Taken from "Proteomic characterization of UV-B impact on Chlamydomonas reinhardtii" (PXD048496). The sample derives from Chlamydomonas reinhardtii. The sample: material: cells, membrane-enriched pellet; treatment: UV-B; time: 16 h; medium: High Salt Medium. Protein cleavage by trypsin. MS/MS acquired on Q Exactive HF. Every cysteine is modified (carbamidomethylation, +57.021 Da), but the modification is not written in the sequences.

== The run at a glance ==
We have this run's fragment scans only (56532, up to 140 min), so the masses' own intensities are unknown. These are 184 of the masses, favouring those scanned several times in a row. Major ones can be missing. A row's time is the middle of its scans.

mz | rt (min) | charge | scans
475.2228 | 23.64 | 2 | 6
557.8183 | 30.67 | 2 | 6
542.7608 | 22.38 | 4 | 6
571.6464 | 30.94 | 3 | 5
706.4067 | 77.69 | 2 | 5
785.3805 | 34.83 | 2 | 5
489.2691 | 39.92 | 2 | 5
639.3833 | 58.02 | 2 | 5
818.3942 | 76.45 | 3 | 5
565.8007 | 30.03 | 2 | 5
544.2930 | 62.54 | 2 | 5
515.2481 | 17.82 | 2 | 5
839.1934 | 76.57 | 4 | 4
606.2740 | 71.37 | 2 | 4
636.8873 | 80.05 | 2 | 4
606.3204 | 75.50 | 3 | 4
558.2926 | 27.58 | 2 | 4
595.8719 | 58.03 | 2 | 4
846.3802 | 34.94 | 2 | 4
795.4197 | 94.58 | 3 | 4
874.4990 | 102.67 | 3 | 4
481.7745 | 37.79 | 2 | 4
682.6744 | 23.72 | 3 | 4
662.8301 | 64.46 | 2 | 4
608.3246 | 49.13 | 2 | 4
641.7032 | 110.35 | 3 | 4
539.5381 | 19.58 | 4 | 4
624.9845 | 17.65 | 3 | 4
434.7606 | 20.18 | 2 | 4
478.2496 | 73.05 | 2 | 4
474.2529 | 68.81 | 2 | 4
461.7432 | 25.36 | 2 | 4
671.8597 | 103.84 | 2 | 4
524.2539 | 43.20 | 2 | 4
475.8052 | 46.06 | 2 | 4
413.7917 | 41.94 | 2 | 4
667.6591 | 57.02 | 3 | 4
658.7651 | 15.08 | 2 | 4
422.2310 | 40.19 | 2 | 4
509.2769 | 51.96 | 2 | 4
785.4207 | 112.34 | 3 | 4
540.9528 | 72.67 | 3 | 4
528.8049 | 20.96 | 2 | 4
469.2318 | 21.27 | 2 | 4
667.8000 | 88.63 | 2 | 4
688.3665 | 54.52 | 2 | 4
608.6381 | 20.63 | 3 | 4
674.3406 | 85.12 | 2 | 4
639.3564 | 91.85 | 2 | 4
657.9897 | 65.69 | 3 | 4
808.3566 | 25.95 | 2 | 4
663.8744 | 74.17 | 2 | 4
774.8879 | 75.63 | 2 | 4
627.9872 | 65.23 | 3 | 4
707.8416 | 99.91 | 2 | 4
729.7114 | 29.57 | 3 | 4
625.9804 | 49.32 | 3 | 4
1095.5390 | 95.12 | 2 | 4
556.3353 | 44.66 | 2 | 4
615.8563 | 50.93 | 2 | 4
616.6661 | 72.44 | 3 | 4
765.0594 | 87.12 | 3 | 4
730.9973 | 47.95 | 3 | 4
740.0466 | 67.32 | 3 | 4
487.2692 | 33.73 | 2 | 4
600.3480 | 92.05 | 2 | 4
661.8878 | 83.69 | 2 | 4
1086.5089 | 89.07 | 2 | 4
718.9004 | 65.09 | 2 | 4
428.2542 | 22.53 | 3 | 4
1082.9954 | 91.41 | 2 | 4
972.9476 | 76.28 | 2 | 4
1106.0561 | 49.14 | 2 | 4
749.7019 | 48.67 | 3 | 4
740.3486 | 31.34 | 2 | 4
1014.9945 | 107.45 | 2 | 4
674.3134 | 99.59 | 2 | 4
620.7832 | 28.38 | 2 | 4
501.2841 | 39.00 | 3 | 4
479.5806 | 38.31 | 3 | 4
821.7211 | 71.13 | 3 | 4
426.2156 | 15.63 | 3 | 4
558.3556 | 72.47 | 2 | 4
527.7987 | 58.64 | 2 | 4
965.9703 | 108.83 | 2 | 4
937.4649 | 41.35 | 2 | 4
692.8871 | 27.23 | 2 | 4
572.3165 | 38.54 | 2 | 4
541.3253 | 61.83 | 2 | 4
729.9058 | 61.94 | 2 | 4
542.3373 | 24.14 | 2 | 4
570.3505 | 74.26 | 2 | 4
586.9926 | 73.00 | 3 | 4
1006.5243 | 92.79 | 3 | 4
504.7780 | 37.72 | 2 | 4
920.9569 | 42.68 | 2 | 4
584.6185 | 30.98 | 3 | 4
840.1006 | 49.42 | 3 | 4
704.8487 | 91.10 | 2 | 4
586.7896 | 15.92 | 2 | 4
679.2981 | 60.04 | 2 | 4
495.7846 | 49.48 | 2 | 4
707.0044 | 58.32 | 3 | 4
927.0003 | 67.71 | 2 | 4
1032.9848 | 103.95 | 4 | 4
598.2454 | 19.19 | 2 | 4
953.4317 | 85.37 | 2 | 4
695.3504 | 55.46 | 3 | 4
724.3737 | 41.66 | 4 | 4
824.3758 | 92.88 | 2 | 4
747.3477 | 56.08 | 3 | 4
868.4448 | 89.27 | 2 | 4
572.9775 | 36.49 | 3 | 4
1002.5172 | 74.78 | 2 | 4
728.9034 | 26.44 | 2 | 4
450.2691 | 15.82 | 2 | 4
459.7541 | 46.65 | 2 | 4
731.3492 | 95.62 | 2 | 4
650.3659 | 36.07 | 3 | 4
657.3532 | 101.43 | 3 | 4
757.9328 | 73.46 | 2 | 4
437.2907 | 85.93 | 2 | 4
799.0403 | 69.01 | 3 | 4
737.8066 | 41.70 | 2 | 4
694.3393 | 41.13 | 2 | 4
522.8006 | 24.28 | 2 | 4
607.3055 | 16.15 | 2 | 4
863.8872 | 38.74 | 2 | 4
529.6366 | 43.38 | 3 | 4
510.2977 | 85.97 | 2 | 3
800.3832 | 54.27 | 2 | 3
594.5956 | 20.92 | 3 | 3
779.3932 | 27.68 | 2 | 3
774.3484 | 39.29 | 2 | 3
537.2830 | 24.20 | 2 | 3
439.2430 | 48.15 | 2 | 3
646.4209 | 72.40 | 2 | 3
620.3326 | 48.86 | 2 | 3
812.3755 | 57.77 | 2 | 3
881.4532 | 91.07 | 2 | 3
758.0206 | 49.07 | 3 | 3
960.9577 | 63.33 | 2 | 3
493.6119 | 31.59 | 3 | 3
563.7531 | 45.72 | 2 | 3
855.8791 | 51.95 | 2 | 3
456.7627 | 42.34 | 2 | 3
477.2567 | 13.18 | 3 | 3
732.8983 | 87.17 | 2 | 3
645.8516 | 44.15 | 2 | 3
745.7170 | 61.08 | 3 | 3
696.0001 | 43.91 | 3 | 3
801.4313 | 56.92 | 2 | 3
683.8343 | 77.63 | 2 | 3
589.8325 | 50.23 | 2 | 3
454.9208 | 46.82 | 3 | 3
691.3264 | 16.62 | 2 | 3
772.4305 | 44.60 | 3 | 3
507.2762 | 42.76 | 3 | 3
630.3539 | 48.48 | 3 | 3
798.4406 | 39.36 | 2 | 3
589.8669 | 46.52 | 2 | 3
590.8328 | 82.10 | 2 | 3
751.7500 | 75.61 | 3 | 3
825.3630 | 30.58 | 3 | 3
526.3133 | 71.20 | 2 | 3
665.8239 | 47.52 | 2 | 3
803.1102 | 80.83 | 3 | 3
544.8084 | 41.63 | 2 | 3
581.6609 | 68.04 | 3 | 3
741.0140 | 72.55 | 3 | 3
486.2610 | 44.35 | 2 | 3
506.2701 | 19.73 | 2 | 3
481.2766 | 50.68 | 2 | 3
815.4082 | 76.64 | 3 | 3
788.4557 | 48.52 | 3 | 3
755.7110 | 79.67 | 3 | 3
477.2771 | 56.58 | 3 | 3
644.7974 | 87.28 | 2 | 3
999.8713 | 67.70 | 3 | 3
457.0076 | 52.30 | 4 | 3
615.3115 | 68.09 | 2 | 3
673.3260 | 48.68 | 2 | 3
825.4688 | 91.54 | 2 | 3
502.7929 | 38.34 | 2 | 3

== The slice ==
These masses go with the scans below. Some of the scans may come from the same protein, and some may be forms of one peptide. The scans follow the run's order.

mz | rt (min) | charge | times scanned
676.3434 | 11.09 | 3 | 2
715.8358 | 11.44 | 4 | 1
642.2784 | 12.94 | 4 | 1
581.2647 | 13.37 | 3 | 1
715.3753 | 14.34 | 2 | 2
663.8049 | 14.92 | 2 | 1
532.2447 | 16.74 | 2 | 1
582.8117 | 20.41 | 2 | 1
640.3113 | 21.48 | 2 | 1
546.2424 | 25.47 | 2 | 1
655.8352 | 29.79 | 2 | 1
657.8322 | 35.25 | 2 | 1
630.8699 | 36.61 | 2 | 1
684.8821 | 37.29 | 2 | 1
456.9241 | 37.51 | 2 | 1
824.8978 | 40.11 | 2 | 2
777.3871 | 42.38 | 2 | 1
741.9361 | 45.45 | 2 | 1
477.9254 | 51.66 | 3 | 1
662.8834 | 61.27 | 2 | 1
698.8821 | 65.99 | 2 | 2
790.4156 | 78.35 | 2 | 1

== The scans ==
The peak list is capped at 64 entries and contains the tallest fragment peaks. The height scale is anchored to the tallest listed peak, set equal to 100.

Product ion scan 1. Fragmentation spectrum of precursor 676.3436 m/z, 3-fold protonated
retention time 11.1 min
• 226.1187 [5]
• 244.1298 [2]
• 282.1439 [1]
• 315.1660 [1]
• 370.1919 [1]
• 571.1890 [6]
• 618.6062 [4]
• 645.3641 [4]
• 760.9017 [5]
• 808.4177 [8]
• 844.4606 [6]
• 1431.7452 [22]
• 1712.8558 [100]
Proposed sequence: ATAAPPSPSSSSAAGAASTGKPR - 0.90
Protein: MGS-like domain-containing protein (CHLRE_12g537581v5, A0A2K3D597)
Peak annotations:
b3-H2O: 226.1187
b3: 244.1298
int(PPS): 282.1439
b4: 315.1660
y6: 645.3641
y18²⁺: 808.4177
y9: 844.4606
y16: 1431.7452
y19: 1712.8558

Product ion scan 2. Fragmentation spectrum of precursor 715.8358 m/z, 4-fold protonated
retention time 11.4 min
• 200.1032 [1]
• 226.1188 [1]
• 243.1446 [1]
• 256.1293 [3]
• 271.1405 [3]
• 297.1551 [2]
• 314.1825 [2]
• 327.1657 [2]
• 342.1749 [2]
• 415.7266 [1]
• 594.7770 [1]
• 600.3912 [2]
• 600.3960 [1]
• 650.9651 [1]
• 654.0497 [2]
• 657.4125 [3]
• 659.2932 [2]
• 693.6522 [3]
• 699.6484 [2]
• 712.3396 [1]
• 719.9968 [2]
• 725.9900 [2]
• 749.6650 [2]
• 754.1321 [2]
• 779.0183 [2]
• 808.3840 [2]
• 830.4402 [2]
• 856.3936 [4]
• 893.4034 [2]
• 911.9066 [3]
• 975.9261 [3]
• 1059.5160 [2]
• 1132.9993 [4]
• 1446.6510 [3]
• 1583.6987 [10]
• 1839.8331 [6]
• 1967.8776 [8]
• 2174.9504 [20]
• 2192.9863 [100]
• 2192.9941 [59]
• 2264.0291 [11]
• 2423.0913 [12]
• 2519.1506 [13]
Proposed sequence: AAAGAPSAAPQQQQHEEEGGDDDRAVVR - 0.99
Protein: RNB domain-containing protein (CHLRE_03g208100v5, A0A2K3DYW2)
Peak annotations:
int(AAG): 200.1032
int(PQ): 226.1188
a4: 243.1446
int(APS): 256.1293
b4: 271.1405
int(APQ): 297.1551
a5: 314.1825
int(APSA): 327.1657
b5: 342.1749
y7²⁺: 415.7266
y11²⁺: 594.7770
y5: 600.3960
y12²⁺: 659.2932
y21³⁺: 779.0183
y7: 830.4402
y15²⁺: 856.3936
y16-NH3²⁺: 911.9066
y17-NH3²⁺: 975.9261
y10: 1059.5160
y13: 1446.6510
y14: 1583.6987
y16: 1839.8331
y17: 1967.8776
y19-H2O: 2174.9504
y19: 2192.9941
y20: 2264.0291
y23: 2519.1506

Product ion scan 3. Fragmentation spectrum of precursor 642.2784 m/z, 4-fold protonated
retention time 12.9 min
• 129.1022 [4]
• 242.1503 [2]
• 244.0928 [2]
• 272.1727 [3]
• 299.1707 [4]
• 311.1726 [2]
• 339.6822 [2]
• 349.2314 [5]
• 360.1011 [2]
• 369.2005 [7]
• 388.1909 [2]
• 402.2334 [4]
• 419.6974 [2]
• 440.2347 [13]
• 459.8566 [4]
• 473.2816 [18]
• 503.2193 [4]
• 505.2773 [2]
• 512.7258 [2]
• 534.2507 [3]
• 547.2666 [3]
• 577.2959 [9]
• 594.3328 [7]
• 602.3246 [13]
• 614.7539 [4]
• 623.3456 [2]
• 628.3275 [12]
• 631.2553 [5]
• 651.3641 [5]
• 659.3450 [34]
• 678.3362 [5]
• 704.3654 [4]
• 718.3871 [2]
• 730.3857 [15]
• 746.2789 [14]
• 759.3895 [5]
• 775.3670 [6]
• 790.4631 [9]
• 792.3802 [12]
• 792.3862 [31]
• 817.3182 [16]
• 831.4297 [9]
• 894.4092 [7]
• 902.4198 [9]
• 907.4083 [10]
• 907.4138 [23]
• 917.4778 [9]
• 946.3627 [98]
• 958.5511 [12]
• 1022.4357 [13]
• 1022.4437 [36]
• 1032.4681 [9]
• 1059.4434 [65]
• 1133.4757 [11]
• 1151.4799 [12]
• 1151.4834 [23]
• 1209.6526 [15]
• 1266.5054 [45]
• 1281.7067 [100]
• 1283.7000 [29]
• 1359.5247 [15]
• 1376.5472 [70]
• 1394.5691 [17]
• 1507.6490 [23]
Proposed sequence: KEEDEDAELLQDEDDGGTHAGHR - 0.99
Protein: Chromatin-remodelling complex ATPase ISWI2 (CHLRE_12g508150v5, Q4JLR9)
Peak annotations:
int(LQ): 242.1503
int(QD): 244.0928
int(DED): 360.1011
y3: 369.2005
y4: 440.2347
y14³⁺: 503.2193
y5: 577.2959
b5: 631.2553
y6: 678.3362
b6: 746.2789
y8-NH3: 775.3670
y8: 792.3862
b7: 817.3182
y9: 907.4138
b8: 946.3627
y10: 1022.4437
b9: 1059.4434
y11-H2O: 1133.4757
y11: 1151.4834
y12: 1266.5054
y13-H2O: 1376.5472
y13: 1394.5691
y14: 1507.6490

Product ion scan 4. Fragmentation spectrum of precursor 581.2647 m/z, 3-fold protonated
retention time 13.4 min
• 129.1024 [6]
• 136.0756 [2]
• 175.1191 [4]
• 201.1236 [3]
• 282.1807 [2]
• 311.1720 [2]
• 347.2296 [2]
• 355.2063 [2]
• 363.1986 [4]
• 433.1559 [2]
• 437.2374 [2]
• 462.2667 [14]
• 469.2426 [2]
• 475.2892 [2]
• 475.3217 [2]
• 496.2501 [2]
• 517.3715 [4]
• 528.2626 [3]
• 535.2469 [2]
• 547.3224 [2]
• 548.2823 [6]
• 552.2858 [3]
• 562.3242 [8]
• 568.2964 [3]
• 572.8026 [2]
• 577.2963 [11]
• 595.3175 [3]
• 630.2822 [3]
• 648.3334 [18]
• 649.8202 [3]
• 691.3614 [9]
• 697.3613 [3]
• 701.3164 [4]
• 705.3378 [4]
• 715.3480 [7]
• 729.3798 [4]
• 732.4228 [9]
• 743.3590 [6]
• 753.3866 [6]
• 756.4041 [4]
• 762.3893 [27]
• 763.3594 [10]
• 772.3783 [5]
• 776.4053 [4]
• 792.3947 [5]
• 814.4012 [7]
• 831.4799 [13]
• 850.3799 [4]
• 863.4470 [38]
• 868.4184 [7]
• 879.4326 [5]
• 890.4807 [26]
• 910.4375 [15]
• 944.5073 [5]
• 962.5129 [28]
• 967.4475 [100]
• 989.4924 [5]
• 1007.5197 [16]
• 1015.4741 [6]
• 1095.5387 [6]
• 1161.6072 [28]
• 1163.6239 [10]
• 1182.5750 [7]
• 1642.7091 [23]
Proposed sequence: VSEEDSKGFDADVSTR - 0.99
Protein: Mg-protoporphyrin IX chelatase (CHLRE_05g242000v5, A8I531)
Peak annotations:
y1: 175.1191
y3: 363.1986
y4: 462.2667
y10²⁺: 548.2823
y5: 577.2963
y6: 648.3334
y7: 763.3594
y8: 910.4375
y9: 967.4475
y10: 1095.5387
y11: 1182.5750
y15: 1642.7091

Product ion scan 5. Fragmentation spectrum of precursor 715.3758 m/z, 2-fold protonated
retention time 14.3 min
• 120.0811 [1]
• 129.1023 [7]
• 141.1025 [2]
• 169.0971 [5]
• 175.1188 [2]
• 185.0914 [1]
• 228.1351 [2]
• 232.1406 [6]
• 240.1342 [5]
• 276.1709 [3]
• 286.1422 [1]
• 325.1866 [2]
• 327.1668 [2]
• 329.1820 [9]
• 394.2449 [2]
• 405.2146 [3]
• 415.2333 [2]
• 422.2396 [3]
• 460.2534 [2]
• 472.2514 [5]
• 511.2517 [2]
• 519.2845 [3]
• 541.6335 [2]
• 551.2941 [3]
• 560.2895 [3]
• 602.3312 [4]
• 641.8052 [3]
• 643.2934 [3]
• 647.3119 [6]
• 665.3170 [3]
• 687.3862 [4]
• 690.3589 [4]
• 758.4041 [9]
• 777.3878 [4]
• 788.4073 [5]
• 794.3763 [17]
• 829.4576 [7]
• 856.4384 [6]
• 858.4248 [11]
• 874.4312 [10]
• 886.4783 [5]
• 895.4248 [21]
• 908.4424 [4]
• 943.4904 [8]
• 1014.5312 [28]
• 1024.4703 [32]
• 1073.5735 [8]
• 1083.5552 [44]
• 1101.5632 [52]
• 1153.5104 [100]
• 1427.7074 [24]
Proposed sequence: (fo)-KAPPPPAAAGGASPAAA - 0.60
Protein: Sugar phosphate transporter domain-containing protein (CHLRE_01g045550v5, A8HN02), if the peptide is right
Peak annotations:
a1: 129.1023
b2: 228.1351
int(PAA): 240.1342
b3: 325.1866
int(ASPA): 327.1668
y4: 329.1820
a4: 394.2449
b4-NH3: 405.2146
b9²⁺: 415.2333
b4: 422.2396
int(PPPPA): 460.2534
b11²⁺: 472.2514
b5: 519.2845
b13²⁺: 551.2941
b7: 687.3862
b9: 829.4576
b10: 886.4783
b11: 943.4904
b12: 1014.5312
a13: 1073.5735
b13-H2O: 1083.5552
b13: 1101.5632

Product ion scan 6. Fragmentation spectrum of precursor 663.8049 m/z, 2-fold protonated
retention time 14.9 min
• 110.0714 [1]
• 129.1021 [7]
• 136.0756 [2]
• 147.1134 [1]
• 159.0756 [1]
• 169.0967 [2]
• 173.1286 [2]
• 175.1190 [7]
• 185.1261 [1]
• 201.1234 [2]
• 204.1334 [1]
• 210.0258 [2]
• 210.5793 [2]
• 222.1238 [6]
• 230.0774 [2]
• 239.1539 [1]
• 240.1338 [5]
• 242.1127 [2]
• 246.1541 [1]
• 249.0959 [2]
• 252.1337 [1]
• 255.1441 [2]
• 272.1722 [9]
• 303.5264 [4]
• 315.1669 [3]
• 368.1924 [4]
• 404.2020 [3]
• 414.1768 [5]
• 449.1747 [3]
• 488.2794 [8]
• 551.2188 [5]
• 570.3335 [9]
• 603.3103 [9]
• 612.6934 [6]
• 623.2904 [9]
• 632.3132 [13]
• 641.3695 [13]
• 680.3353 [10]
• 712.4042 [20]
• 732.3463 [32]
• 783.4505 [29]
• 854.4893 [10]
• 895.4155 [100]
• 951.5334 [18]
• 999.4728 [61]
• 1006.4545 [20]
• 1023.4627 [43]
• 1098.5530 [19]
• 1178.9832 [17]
Proposed sequence: no peptide assigned

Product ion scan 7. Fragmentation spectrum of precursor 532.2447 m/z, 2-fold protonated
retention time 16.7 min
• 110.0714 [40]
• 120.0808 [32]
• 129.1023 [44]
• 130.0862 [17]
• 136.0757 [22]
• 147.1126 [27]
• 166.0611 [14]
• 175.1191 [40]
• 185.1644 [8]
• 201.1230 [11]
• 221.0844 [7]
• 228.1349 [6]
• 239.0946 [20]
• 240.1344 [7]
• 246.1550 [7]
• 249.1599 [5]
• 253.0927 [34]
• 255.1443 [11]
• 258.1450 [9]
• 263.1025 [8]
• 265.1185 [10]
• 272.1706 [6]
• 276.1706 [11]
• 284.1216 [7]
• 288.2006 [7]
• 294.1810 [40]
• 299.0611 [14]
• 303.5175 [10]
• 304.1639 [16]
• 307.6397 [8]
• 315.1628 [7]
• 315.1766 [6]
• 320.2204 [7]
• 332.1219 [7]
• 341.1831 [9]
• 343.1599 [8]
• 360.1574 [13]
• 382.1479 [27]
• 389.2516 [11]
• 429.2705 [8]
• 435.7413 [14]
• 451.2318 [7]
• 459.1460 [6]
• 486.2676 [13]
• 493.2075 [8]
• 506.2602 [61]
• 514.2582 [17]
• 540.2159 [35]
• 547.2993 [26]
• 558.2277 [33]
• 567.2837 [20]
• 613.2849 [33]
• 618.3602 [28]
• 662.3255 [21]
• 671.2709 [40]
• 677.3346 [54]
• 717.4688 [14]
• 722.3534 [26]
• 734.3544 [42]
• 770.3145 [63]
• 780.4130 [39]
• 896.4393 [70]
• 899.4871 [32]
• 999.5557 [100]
Proposed sequence: HDFSAPDFK - 0.95
Protein: Uncharacterized protein (CHLRE_01g007850v5, A8JCW1)
Peak annotations:
imm H: 110.0714
imm F: 120.0808
y1-H2O: 129.1023
y1-NH3: 130.0862
y1: 147.1126
b2: 253.0927
y2-H2O: 276.1706
int(APD): 284.1216
y2: 294.1810
int(PDF): 360.1574
b3-H2O: 382.1479
y4: 506.2602
b5-H2O: 540.2159
b5: 558.2277
b7: 770.3145

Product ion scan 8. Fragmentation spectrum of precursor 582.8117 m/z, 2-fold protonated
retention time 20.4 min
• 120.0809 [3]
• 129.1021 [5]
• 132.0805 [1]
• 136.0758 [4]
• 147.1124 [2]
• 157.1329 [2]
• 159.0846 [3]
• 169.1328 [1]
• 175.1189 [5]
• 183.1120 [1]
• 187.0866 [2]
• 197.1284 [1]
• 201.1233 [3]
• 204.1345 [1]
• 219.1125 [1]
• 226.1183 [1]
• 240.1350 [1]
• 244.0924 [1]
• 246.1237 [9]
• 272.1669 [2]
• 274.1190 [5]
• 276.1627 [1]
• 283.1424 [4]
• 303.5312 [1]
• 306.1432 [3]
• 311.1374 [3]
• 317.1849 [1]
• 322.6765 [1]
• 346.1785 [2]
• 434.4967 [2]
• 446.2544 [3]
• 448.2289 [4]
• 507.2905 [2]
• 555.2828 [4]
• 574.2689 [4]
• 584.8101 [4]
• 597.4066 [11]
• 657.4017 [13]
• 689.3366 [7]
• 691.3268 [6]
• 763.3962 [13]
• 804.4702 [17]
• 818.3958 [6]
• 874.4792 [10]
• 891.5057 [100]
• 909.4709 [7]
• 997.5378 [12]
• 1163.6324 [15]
Proposed sequence: SWSFGRPVTK - 0.99
Protein: Sugar phosphate transporter domain-containing protein (CHLRE_01g045550v5, A8HN02)
Peak annotations:
imm F: 120.0809
y1-H2O: 129.1021
y1: 147.1124
int(PV-CO): 169.1328
int(VT-H2O): 183.1120
int(PV): 197.1284
int(VT): 201.1233
a2: 246.1237
b2: 274.1190
y8²⁺: 446.2544
int(SFGR): 448.2289
y6: 657.4017
y7: 804.4702
b7: 818.3958
y8-NH3: 874.4792
y8: 891.5057

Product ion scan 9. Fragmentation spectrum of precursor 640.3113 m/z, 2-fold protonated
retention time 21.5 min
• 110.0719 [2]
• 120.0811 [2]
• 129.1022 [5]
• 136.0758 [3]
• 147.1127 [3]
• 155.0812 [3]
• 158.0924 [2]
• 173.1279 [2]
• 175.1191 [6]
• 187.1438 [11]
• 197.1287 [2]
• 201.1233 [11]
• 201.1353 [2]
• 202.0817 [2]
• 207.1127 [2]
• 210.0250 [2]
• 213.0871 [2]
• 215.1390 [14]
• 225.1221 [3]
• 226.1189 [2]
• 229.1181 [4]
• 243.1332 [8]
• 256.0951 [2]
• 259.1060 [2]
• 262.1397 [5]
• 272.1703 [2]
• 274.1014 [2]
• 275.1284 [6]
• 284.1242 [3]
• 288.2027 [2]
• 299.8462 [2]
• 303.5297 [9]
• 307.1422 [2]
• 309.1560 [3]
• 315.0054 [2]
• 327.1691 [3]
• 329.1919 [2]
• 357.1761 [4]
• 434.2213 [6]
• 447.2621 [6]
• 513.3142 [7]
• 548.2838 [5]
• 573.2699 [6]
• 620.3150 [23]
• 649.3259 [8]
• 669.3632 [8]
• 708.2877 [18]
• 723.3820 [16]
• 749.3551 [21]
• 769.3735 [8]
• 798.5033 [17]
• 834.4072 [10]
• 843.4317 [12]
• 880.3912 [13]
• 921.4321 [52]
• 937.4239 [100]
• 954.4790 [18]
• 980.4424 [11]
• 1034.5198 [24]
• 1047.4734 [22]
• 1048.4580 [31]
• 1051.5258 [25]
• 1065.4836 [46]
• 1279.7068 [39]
Proposed sequence: TLQGMESVCVR - 0.99
Protein: T-complex protein 1 subunit delta (CHLRE_05g234639v5, A0A2K3DSK9)
Peak annotations:
y1-NH3: 158.0924
y1: 175.1191
a2: 187.1438
b2-H2O: 197.1287
b2: 215.1390
y3: 434.2213
y5: 620.3150
y6: 749.3551
y7: 880.3912
y8: 937.4239
y9-H2O: 1047.4734
y9-NH3: 1048.4580
y9: 1065.4836

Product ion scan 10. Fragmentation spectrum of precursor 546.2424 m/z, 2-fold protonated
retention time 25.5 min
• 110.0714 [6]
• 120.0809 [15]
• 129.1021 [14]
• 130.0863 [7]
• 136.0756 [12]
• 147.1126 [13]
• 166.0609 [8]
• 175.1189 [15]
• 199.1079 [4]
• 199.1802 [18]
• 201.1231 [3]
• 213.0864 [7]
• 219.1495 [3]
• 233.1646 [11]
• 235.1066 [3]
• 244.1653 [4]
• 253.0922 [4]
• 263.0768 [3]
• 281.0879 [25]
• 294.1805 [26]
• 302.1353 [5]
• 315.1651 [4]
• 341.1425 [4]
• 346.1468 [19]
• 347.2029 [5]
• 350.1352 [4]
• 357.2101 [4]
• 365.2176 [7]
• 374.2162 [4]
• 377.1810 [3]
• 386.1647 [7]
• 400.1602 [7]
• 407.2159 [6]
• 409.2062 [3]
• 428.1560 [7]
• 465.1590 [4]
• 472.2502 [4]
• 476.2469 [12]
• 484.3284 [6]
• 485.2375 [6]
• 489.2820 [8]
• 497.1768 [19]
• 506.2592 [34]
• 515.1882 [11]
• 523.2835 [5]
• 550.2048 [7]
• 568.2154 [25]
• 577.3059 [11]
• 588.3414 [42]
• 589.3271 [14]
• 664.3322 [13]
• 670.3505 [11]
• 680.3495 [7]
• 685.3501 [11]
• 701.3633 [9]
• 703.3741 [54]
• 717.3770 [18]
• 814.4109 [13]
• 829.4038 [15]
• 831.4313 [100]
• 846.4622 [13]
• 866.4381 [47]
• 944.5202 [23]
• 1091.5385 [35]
Compared with scan 7, this peptide measures about 28.00 Da heavier. The peaks in common include scan 7's y1, y2 and y4. Shifted by that mass: scan 7's b2 to 281.0879.
Proposed sequence: (fo)-HDFSAPDFK - 0.90
Protein: Uncharacterized protein (CHLRE_01g007850v5, A8JCW1)
Peak annotations:
imm H: 110.0714
imm F: 120.0809
y1-H2O: 129.1021
y1-NH3: 130.0863
y1: 147.1126
b1: 166.0609
a2: 253.0922
b2-H2O: 263.0768
b2: 281.0879
y2: 294.1805
int(DFS): 350.1352
a3: 400.1602
y3: 409.2062
b3: 428.1560
b4-H2O: 497.1768
y4: 506.2592
b4: 515.1882
b5-H2O: 568.2154
y6: 664.3322

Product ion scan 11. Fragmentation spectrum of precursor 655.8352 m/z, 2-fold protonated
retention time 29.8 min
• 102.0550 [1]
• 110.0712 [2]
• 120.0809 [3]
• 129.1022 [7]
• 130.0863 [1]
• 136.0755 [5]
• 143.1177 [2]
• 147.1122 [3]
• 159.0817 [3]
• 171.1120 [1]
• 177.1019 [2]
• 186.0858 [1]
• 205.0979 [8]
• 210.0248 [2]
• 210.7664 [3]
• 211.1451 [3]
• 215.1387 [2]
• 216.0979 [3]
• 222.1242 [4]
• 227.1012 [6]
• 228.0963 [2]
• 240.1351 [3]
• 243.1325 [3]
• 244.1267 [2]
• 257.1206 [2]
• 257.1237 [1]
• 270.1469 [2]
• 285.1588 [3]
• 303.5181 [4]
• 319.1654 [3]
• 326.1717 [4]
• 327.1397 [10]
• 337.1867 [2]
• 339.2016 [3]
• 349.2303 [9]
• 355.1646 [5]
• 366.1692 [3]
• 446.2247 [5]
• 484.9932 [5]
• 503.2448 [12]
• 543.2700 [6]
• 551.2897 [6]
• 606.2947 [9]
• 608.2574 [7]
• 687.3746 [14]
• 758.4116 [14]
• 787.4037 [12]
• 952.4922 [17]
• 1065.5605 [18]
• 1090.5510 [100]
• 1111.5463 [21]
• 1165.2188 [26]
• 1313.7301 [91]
Proposed sequence: unidentified

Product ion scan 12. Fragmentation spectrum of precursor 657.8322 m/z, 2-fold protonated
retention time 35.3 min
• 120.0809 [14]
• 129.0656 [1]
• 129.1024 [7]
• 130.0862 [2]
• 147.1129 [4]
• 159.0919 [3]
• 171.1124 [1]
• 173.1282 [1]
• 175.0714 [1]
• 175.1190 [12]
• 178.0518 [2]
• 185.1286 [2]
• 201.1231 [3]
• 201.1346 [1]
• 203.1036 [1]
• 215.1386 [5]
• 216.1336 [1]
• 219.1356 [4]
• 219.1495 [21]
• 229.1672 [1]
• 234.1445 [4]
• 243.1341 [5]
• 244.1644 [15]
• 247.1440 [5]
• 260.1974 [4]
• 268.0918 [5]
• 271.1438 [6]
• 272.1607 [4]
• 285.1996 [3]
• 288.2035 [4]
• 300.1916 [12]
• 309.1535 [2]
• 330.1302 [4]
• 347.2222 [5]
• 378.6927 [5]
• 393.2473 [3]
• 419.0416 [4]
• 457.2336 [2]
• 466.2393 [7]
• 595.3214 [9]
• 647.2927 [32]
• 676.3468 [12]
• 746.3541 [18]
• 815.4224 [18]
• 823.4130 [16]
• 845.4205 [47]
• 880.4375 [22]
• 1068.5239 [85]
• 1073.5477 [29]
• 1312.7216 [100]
Proposed sequence: FVSTGFAEEISK - 0.99
Protein: Mg-protoporphyrin IX chelatase (CHLRE_05g242000v5, A8I531)
Peak annotations:
imm F: 120.0809
y1-H2O: 129.1024
y1-NH3: 130.0862
y1: 147.1129
y2-H2O: 216.1336
a2: 219.1495
y2: 234.1445
b2: 247.1440
int(AEE): 330.1302
y3: 347.2222
y6: 676.3468
y7: 823.4130
y8: 880.4375
y10: 1068.5239

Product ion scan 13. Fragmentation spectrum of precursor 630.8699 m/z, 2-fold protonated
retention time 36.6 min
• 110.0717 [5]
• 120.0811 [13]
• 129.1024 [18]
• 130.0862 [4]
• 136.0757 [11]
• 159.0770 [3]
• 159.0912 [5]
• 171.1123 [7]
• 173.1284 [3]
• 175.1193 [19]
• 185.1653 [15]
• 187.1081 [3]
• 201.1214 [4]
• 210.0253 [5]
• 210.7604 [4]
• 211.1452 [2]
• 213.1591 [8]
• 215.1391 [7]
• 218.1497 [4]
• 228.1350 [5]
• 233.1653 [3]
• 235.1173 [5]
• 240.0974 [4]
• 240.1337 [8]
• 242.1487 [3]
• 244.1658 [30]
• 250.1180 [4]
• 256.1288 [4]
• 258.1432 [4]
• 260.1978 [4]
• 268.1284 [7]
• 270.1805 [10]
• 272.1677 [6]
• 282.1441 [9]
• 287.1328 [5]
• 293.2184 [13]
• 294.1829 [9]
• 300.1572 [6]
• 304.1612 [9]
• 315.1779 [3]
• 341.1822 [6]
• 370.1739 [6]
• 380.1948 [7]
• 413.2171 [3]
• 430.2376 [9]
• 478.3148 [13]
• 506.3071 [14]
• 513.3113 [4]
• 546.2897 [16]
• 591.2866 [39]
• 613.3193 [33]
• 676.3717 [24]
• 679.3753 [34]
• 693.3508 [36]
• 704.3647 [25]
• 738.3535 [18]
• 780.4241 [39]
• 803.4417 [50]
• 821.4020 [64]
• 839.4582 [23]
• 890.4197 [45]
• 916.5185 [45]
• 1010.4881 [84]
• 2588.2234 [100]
Proposed sequence: GIT(fo)GPHIVITPK - 0.60 / (fo)-GITGPHIVITPK - 0.30
Protein: Chromatin-remodelling complex ATPase ISWI2 (CHLRE_12g508150v5, Q4JLR9)
Peak annotations (best match):
imm H: 110.0717
y1-H2O: 129.1024
y1-NH3: 130.0862
b2: 171.1123
y2: 244.1658
b3-H2O: 282.1441
b3: 300.1572
b6: 591.2866
a7: 676.3717
b7: 704.3647
b8: 803.4417
b9: 916.5185

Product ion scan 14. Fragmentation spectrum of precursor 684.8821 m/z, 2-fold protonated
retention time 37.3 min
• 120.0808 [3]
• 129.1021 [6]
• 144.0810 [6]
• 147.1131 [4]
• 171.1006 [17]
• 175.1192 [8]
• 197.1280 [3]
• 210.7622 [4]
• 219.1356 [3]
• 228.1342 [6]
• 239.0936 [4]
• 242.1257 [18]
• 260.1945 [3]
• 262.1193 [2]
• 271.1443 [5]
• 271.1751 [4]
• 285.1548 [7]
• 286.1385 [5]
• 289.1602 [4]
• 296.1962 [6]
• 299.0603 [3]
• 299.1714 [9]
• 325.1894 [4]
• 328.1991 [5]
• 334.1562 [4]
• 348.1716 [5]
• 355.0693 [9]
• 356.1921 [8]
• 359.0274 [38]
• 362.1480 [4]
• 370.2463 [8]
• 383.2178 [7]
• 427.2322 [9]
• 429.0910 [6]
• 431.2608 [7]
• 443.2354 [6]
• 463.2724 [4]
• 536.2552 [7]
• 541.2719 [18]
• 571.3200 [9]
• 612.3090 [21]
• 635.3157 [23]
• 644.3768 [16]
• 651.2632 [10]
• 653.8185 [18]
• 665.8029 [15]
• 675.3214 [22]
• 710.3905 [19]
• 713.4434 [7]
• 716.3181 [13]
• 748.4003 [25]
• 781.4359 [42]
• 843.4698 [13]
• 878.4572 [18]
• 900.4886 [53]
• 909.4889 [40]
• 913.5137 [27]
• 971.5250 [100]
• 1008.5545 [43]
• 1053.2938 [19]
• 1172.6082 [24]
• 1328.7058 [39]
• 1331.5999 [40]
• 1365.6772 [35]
Proposed sequence: GLAGVAGGAAAAAAAAAK - 0.90
Protein: Uncharacterized protein (CHLRE_08g380201v5, A0A2K3DHZ1)
Peak annotations:
y1-H2O: 129.1021
y1: 147.1131
int(AGV): 228.1342
y3-H2O: 271.1751
int(GVAG): 285.1548
b4: 299.1714
y5: 431.2608
y8: 644.3768
y11: 843.4698
y12: 900.4886
y13: 971.5250

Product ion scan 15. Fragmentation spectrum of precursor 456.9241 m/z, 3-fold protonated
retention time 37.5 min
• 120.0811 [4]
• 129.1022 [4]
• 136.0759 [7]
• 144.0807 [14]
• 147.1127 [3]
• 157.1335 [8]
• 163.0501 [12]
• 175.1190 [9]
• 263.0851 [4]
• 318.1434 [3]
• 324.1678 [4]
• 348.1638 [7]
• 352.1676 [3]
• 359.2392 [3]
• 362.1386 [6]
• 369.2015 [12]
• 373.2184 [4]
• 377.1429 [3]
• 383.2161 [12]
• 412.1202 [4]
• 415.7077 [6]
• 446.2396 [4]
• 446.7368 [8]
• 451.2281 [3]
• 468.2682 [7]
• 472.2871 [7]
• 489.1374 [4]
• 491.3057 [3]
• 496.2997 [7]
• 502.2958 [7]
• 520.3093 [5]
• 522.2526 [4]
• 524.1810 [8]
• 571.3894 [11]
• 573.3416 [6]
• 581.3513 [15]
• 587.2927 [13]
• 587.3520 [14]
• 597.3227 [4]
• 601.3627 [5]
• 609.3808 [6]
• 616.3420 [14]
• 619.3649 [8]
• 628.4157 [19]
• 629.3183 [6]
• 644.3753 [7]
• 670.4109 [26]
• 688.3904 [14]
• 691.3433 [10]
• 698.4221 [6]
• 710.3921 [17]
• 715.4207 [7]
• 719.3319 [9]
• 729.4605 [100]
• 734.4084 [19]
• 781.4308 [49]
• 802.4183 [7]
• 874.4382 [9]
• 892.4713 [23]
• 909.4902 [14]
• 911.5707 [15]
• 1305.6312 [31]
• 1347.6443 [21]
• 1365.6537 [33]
Proposed sequence: GLAGVAGGAAAAAAAAAK - 0.90
Protein: Uncharacterized protein (CHLRE_08g380201v5, A0A2K3DHZ1)
Peak annotations:
y1-H2O: 129.1022
y1: 147.1127
y6: 502.2958
y7: 573.3416
y8: 644.3753
y9: 715.4207

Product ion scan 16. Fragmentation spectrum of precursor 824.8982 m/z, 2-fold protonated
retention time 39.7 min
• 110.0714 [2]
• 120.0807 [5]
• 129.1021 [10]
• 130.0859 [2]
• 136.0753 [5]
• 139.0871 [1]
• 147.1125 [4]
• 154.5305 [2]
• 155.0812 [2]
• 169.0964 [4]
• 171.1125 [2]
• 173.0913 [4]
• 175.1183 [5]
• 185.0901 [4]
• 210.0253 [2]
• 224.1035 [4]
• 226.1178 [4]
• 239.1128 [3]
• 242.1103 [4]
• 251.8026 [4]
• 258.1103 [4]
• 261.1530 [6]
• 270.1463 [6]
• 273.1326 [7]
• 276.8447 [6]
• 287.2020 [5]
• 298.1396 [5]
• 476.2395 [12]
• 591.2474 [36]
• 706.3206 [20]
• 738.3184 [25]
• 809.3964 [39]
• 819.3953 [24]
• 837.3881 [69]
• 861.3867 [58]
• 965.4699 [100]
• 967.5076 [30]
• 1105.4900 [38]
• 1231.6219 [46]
Proposed sequence: unassigned

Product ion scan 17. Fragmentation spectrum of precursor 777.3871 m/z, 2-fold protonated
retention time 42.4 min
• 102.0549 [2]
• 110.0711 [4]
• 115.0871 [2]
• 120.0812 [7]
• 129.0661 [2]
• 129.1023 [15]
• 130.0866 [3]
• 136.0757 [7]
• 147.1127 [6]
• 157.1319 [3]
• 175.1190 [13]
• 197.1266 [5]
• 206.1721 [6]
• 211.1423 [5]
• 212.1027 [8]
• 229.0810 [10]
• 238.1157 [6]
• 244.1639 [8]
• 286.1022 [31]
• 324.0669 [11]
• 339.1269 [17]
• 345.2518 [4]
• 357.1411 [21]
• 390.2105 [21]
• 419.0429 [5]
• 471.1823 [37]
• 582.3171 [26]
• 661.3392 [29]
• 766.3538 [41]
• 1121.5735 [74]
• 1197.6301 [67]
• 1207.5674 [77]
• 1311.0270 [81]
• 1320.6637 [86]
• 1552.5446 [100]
Proposed sequence: (fo)-EAGAGGVATSVVHWGK - 0.40
Protein: MGS-like domain-containing protein (CHLRE_12g537581v5, A0A2K3D597), if the peptide is right
Peak annotations:
imm E: 102.0549
imm H: 110.0711
y1-H2O: 129.1023
y1-NH3: 130.0866
y1: 147.1127
b2: 229.0810
b3: 286.1022
b4-H2O: 339.1269
b4: 357.1411
y3: 390.2105
b6: 471.1823
y12: 1197.6301

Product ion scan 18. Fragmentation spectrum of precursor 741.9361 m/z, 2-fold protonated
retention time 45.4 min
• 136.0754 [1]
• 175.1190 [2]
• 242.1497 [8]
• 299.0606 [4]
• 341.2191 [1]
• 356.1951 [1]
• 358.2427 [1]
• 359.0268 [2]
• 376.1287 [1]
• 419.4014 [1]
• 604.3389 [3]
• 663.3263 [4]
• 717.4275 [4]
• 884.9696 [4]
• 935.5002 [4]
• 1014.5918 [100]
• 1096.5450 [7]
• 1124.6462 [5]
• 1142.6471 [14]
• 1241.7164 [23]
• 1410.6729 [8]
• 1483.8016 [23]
Proposed sequence: LQVQPSIITGGTLR - 0.90
Protein: Chromatin-remodelling complex ATPase ISWI2 (CHLRE_12g508150v5, Q4JLR9)
Peak annotations:
y1: 175.1190
b2: 242.1497
b3: 341.2191
int(QVQ): 356.1951
y6: 604.3389
y7: 717.4275
y10: 1014.5918
y11-H2O: 1124.6462
y11: 1142.6471
y12: 1241.7164

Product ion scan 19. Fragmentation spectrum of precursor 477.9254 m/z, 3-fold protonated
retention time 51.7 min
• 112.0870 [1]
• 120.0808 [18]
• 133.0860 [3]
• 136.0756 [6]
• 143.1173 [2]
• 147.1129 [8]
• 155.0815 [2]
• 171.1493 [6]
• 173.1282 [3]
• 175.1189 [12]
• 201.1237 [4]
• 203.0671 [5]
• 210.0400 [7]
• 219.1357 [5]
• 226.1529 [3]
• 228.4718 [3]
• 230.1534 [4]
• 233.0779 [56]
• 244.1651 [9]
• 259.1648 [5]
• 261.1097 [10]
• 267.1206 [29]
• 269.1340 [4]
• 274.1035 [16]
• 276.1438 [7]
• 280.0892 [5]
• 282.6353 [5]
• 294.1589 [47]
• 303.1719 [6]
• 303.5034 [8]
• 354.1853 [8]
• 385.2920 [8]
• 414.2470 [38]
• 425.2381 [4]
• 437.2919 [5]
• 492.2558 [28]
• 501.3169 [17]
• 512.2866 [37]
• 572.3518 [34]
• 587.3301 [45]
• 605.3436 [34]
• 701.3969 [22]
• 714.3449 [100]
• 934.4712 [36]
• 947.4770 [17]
Proposed sequence: GVHPTIISDAFFK - 0.99
Protein: T-complex protein 1 subunit delta (CHLRE_05g234639v5, A0A2K3DSK9)
Peak annotations:
imm F: 120.0808
y1: 147.1129
int(IS-CO): 173.1282
int(IS): 201.1237
int(SD): 203.0671
int(SDA): 274.1035
b3-H2O: 276.1438
b3: 294.1589
b6²⁺: 303.1719
b5: 492.2558
y4: 512.2866
b6-H2O: 587.3301
b6: 605.3436
y6: 714.3449

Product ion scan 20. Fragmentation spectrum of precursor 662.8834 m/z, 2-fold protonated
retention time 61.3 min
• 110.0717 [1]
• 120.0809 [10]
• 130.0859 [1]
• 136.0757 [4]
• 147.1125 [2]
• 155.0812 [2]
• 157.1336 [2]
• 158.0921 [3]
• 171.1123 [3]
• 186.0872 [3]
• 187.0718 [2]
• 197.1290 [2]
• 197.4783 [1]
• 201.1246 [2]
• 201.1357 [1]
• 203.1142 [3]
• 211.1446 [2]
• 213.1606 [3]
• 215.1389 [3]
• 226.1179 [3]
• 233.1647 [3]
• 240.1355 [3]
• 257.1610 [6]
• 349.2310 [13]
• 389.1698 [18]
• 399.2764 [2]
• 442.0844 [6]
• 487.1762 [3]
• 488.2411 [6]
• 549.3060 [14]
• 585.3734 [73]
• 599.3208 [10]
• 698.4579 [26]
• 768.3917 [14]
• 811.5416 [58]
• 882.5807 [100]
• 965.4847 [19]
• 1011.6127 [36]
Proposed sequence: AGGQEALIPLLSR - 0.99
Protein: FACT complex subunit (CHLRE_12g540076v5, A0A2K3D701)
Peak annotations:
a3: 158.0921
b3: 186.0872
int(LS): 201.1246
int(IP): 211.1446
y5: 585.3734
y6: 698.4579
y7: 811.5416
y8: 882.5807
y9: 1011.6127

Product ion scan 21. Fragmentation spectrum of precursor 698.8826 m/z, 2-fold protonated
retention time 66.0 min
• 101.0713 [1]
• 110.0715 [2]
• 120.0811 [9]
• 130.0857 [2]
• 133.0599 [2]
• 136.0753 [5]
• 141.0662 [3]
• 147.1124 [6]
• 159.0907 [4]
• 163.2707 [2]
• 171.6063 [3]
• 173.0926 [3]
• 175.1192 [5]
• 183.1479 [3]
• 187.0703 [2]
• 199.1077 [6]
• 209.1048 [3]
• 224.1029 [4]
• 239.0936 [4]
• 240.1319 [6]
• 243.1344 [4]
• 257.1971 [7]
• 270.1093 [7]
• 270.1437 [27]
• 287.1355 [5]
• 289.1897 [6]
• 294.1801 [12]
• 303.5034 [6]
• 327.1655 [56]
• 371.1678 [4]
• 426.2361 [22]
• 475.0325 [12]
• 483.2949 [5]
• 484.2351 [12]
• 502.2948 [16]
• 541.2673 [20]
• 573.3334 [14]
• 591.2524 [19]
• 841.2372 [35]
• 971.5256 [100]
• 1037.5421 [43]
Compared with scan 15, the neutral mass is about 28.00 Da heavier. Recurring here: that scan's y1, y6 and y7.
Proposed sequence: (fo)-GLAGVAGGAAAAAAAAAK - 0.90
Protein: Uncharacterized protein (CHLRE_08g380201v5, A0A2K3DHZ1)
Peak annotations:
y1-NH3: 130.0857
y1: 147.1124
b2: 199.1077
b3: 270.1437
y3: 289.1897
b4: 327.1655
b5: 426.2361
y6: 502.2948
y7: 573.3334
y13: 971.5256
b14: 1037.5421

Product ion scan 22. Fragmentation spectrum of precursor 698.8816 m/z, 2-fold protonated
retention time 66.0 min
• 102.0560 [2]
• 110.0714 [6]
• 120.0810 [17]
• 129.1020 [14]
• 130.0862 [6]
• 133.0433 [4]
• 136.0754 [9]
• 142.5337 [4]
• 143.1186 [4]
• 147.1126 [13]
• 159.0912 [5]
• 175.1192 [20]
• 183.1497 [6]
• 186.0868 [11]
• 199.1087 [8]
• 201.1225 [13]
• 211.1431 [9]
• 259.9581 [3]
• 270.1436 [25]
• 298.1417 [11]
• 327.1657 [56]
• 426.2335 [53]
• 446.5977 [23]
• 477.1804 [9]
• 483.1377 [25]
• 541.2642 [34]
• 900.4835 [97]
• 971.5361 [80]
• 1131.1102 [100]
Proposed sequence: (fo)-GLAGVAGGAAAAAAAAAK - 0.40
Protein: Uncharacterized protein (CHLRE_08g380201v5, A0A2K3DHZ1), if the peptide is right
Peak annotations:
y1-H2O: 129.1020
y1-NH3: 130.0862
y1: 147.1126
int(AGG): 186.0868
b2: 199.1087
y2-NH3: 201.1225
b3: 270.1436
b4: 327.1657
b5: 426.2335
y12: 900.4835
y13: 971.5361

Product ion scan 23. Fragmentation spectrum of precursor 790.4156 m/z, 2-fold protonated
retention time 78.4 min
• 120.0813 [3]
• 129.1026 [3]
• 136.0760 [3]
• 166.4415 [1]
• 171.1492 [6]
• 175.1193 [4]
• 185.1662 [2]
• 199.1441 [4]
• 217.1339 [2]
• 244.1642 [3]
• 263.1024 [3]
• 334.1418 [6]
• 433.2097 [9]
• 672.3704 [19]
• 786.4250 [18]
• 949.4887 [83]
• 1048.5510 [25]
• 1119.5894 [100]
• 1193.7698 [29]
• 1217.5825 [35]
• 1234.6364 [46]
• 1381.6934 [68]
Proposed sequence: VVFDAVYNPLWTR - 0.99
Protein: Uncharacterized protein (CHLRE_08g380201v5, A0A2K3DHZ1)
Peak annotations:
imm F: 120.0813
imm Y: 136.0760
a2: 171.1492
y1: 175.1193
b2: 199.1441
int(FD): 263.1024
int(FDA): 334.1418
int(VFDA): 433.2097
y5: 672.3704
y6: 786.4250
y7: 949.4887
y8: 1048.5510
y9: 1119.5894
y10-NH3: 1217.5825
y10: 1234.6364
y11: 1381.6934

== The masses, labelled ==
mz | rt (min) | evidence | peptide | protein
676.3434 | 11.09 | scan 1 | ATAAPPSPSSSSAAGAASTGKPR | MGS-like domain-containing protein (A0A2K3D597)
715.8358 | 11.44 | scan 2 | AAAGAPSAAPQQQQHEEEGGDDDRAVVR | RNB domain-containing protein (A0A2K3DYW2)
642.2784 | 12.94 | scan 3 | KEEDEDAELLQDEDDGGTHAGHR | Chromatin-remodelling complex ATPase ISWI2 (Q4JLR9)
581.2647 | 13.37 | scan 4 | VSEEDSKGFDADVSTR | Mg-protoporphyrin IX chelatase (A8I531)
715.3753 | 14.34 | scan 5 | (fo)-KAPPPPAAAGGASPAAA (uncertain) | Sugar phosphate transporter domain-containing protein (A8HN02), if the peptide is right
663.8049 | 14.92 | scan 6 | unknown | -
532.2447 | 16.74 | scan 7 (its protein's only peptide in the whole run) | HDFSAPDFK | Uncharacterized protein (A8JCW1) (rests on one peptide)
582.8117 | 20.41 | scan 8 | SWSFGRPVTK | Sugar phosphate transporter domain-containing protein (A8HN02)
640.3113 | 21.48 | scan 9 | TLQGMESVCVR | T-complex protein 1 subunit delta (A0A2K3DSK9)
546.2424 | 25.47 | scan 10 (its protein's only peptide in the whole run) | (fo)-HDFSAPDFK | Uncharacterized protein (A8JCW1) (rests on one peptide)
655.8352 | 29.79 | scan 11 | unknown | -
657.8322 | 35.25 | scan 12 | FVSTGFAEEISK | Mg-protoporphyrin IX chelatase (A8I531)
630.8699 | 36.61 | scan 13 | GIT(fo)GPHIVITPK (site uncertain) | Chromatin-remodelling complex ATPase ISWI2 (Q4JLR9)
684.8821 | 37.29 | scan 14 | GLAGVAGGAAAAAAAAAK | Uncharacterized protein (A0A2K3DHZ1)
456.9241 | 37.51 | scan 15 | GLAGVAGGAAAAAAAAAK | Uncharacterized protein (A0A2K3DHZ1)
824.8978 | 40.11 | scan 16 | unknown | -
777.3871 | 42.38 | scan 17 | (fo)-EAGAGGVATSVVHWGK (only a guess) | MGS-like domain-containing protein (A0A2K3D597), if the peptide is right
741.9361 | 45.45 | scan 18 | LQVQPSIITGGTLR | Chromatin-remodelling complex ATPase ISWI2 (Q4JLR9)
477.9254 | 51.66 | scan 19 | GVHPTIISDAFFK | T-complex protein 1 subunit delta (A0A2K3DSK9)
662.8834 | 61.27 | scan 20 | AGGQEALIPLLSR | FACT complex subunit (A0A2K3D701)
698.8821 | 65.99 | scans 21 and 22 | (fo)-GLAGVAGGAAAAAAAAAK | Uncharacterized protein (A0A2K3DHZ1)
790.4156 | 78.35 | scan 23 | VVFDAVYNPLWTR | Uncharacterized protein (A0A2K3DHZ1)

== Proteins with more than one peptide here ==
- Scans 3, 13 and 18: 3 peptides of Chromatin-remodelling complex ATPase ISWI2 (CHLRE_12g508150v5, Q4JLR9). These scans cover residues 140-176 and 222-233 of its 1086 residues.
- Scans 4 and 12: 2 peptides of Mg-protoporphyrin IX chelatase (CHLRE_05g242000v5, A8I531). These scans cover residues 66-81 and 724-735 of its 767 residues.
- Scans 9 and 19: 2 peptides of T-complex protein 1 subunit delta (CHLRE_05g234639v5, A0A2K3DSK9). These scans cover residues 113-125 and 429-439 of its 526 residues.
- Scans 14, 15, 21 and 23: 2 peptides of Uncharacterized protein (CHLRE_08g380201v5, A0A2K3DHZ1). These scans cover residues 374-391 and 501-513 of its 566 residues. Scan 22 may belong here too.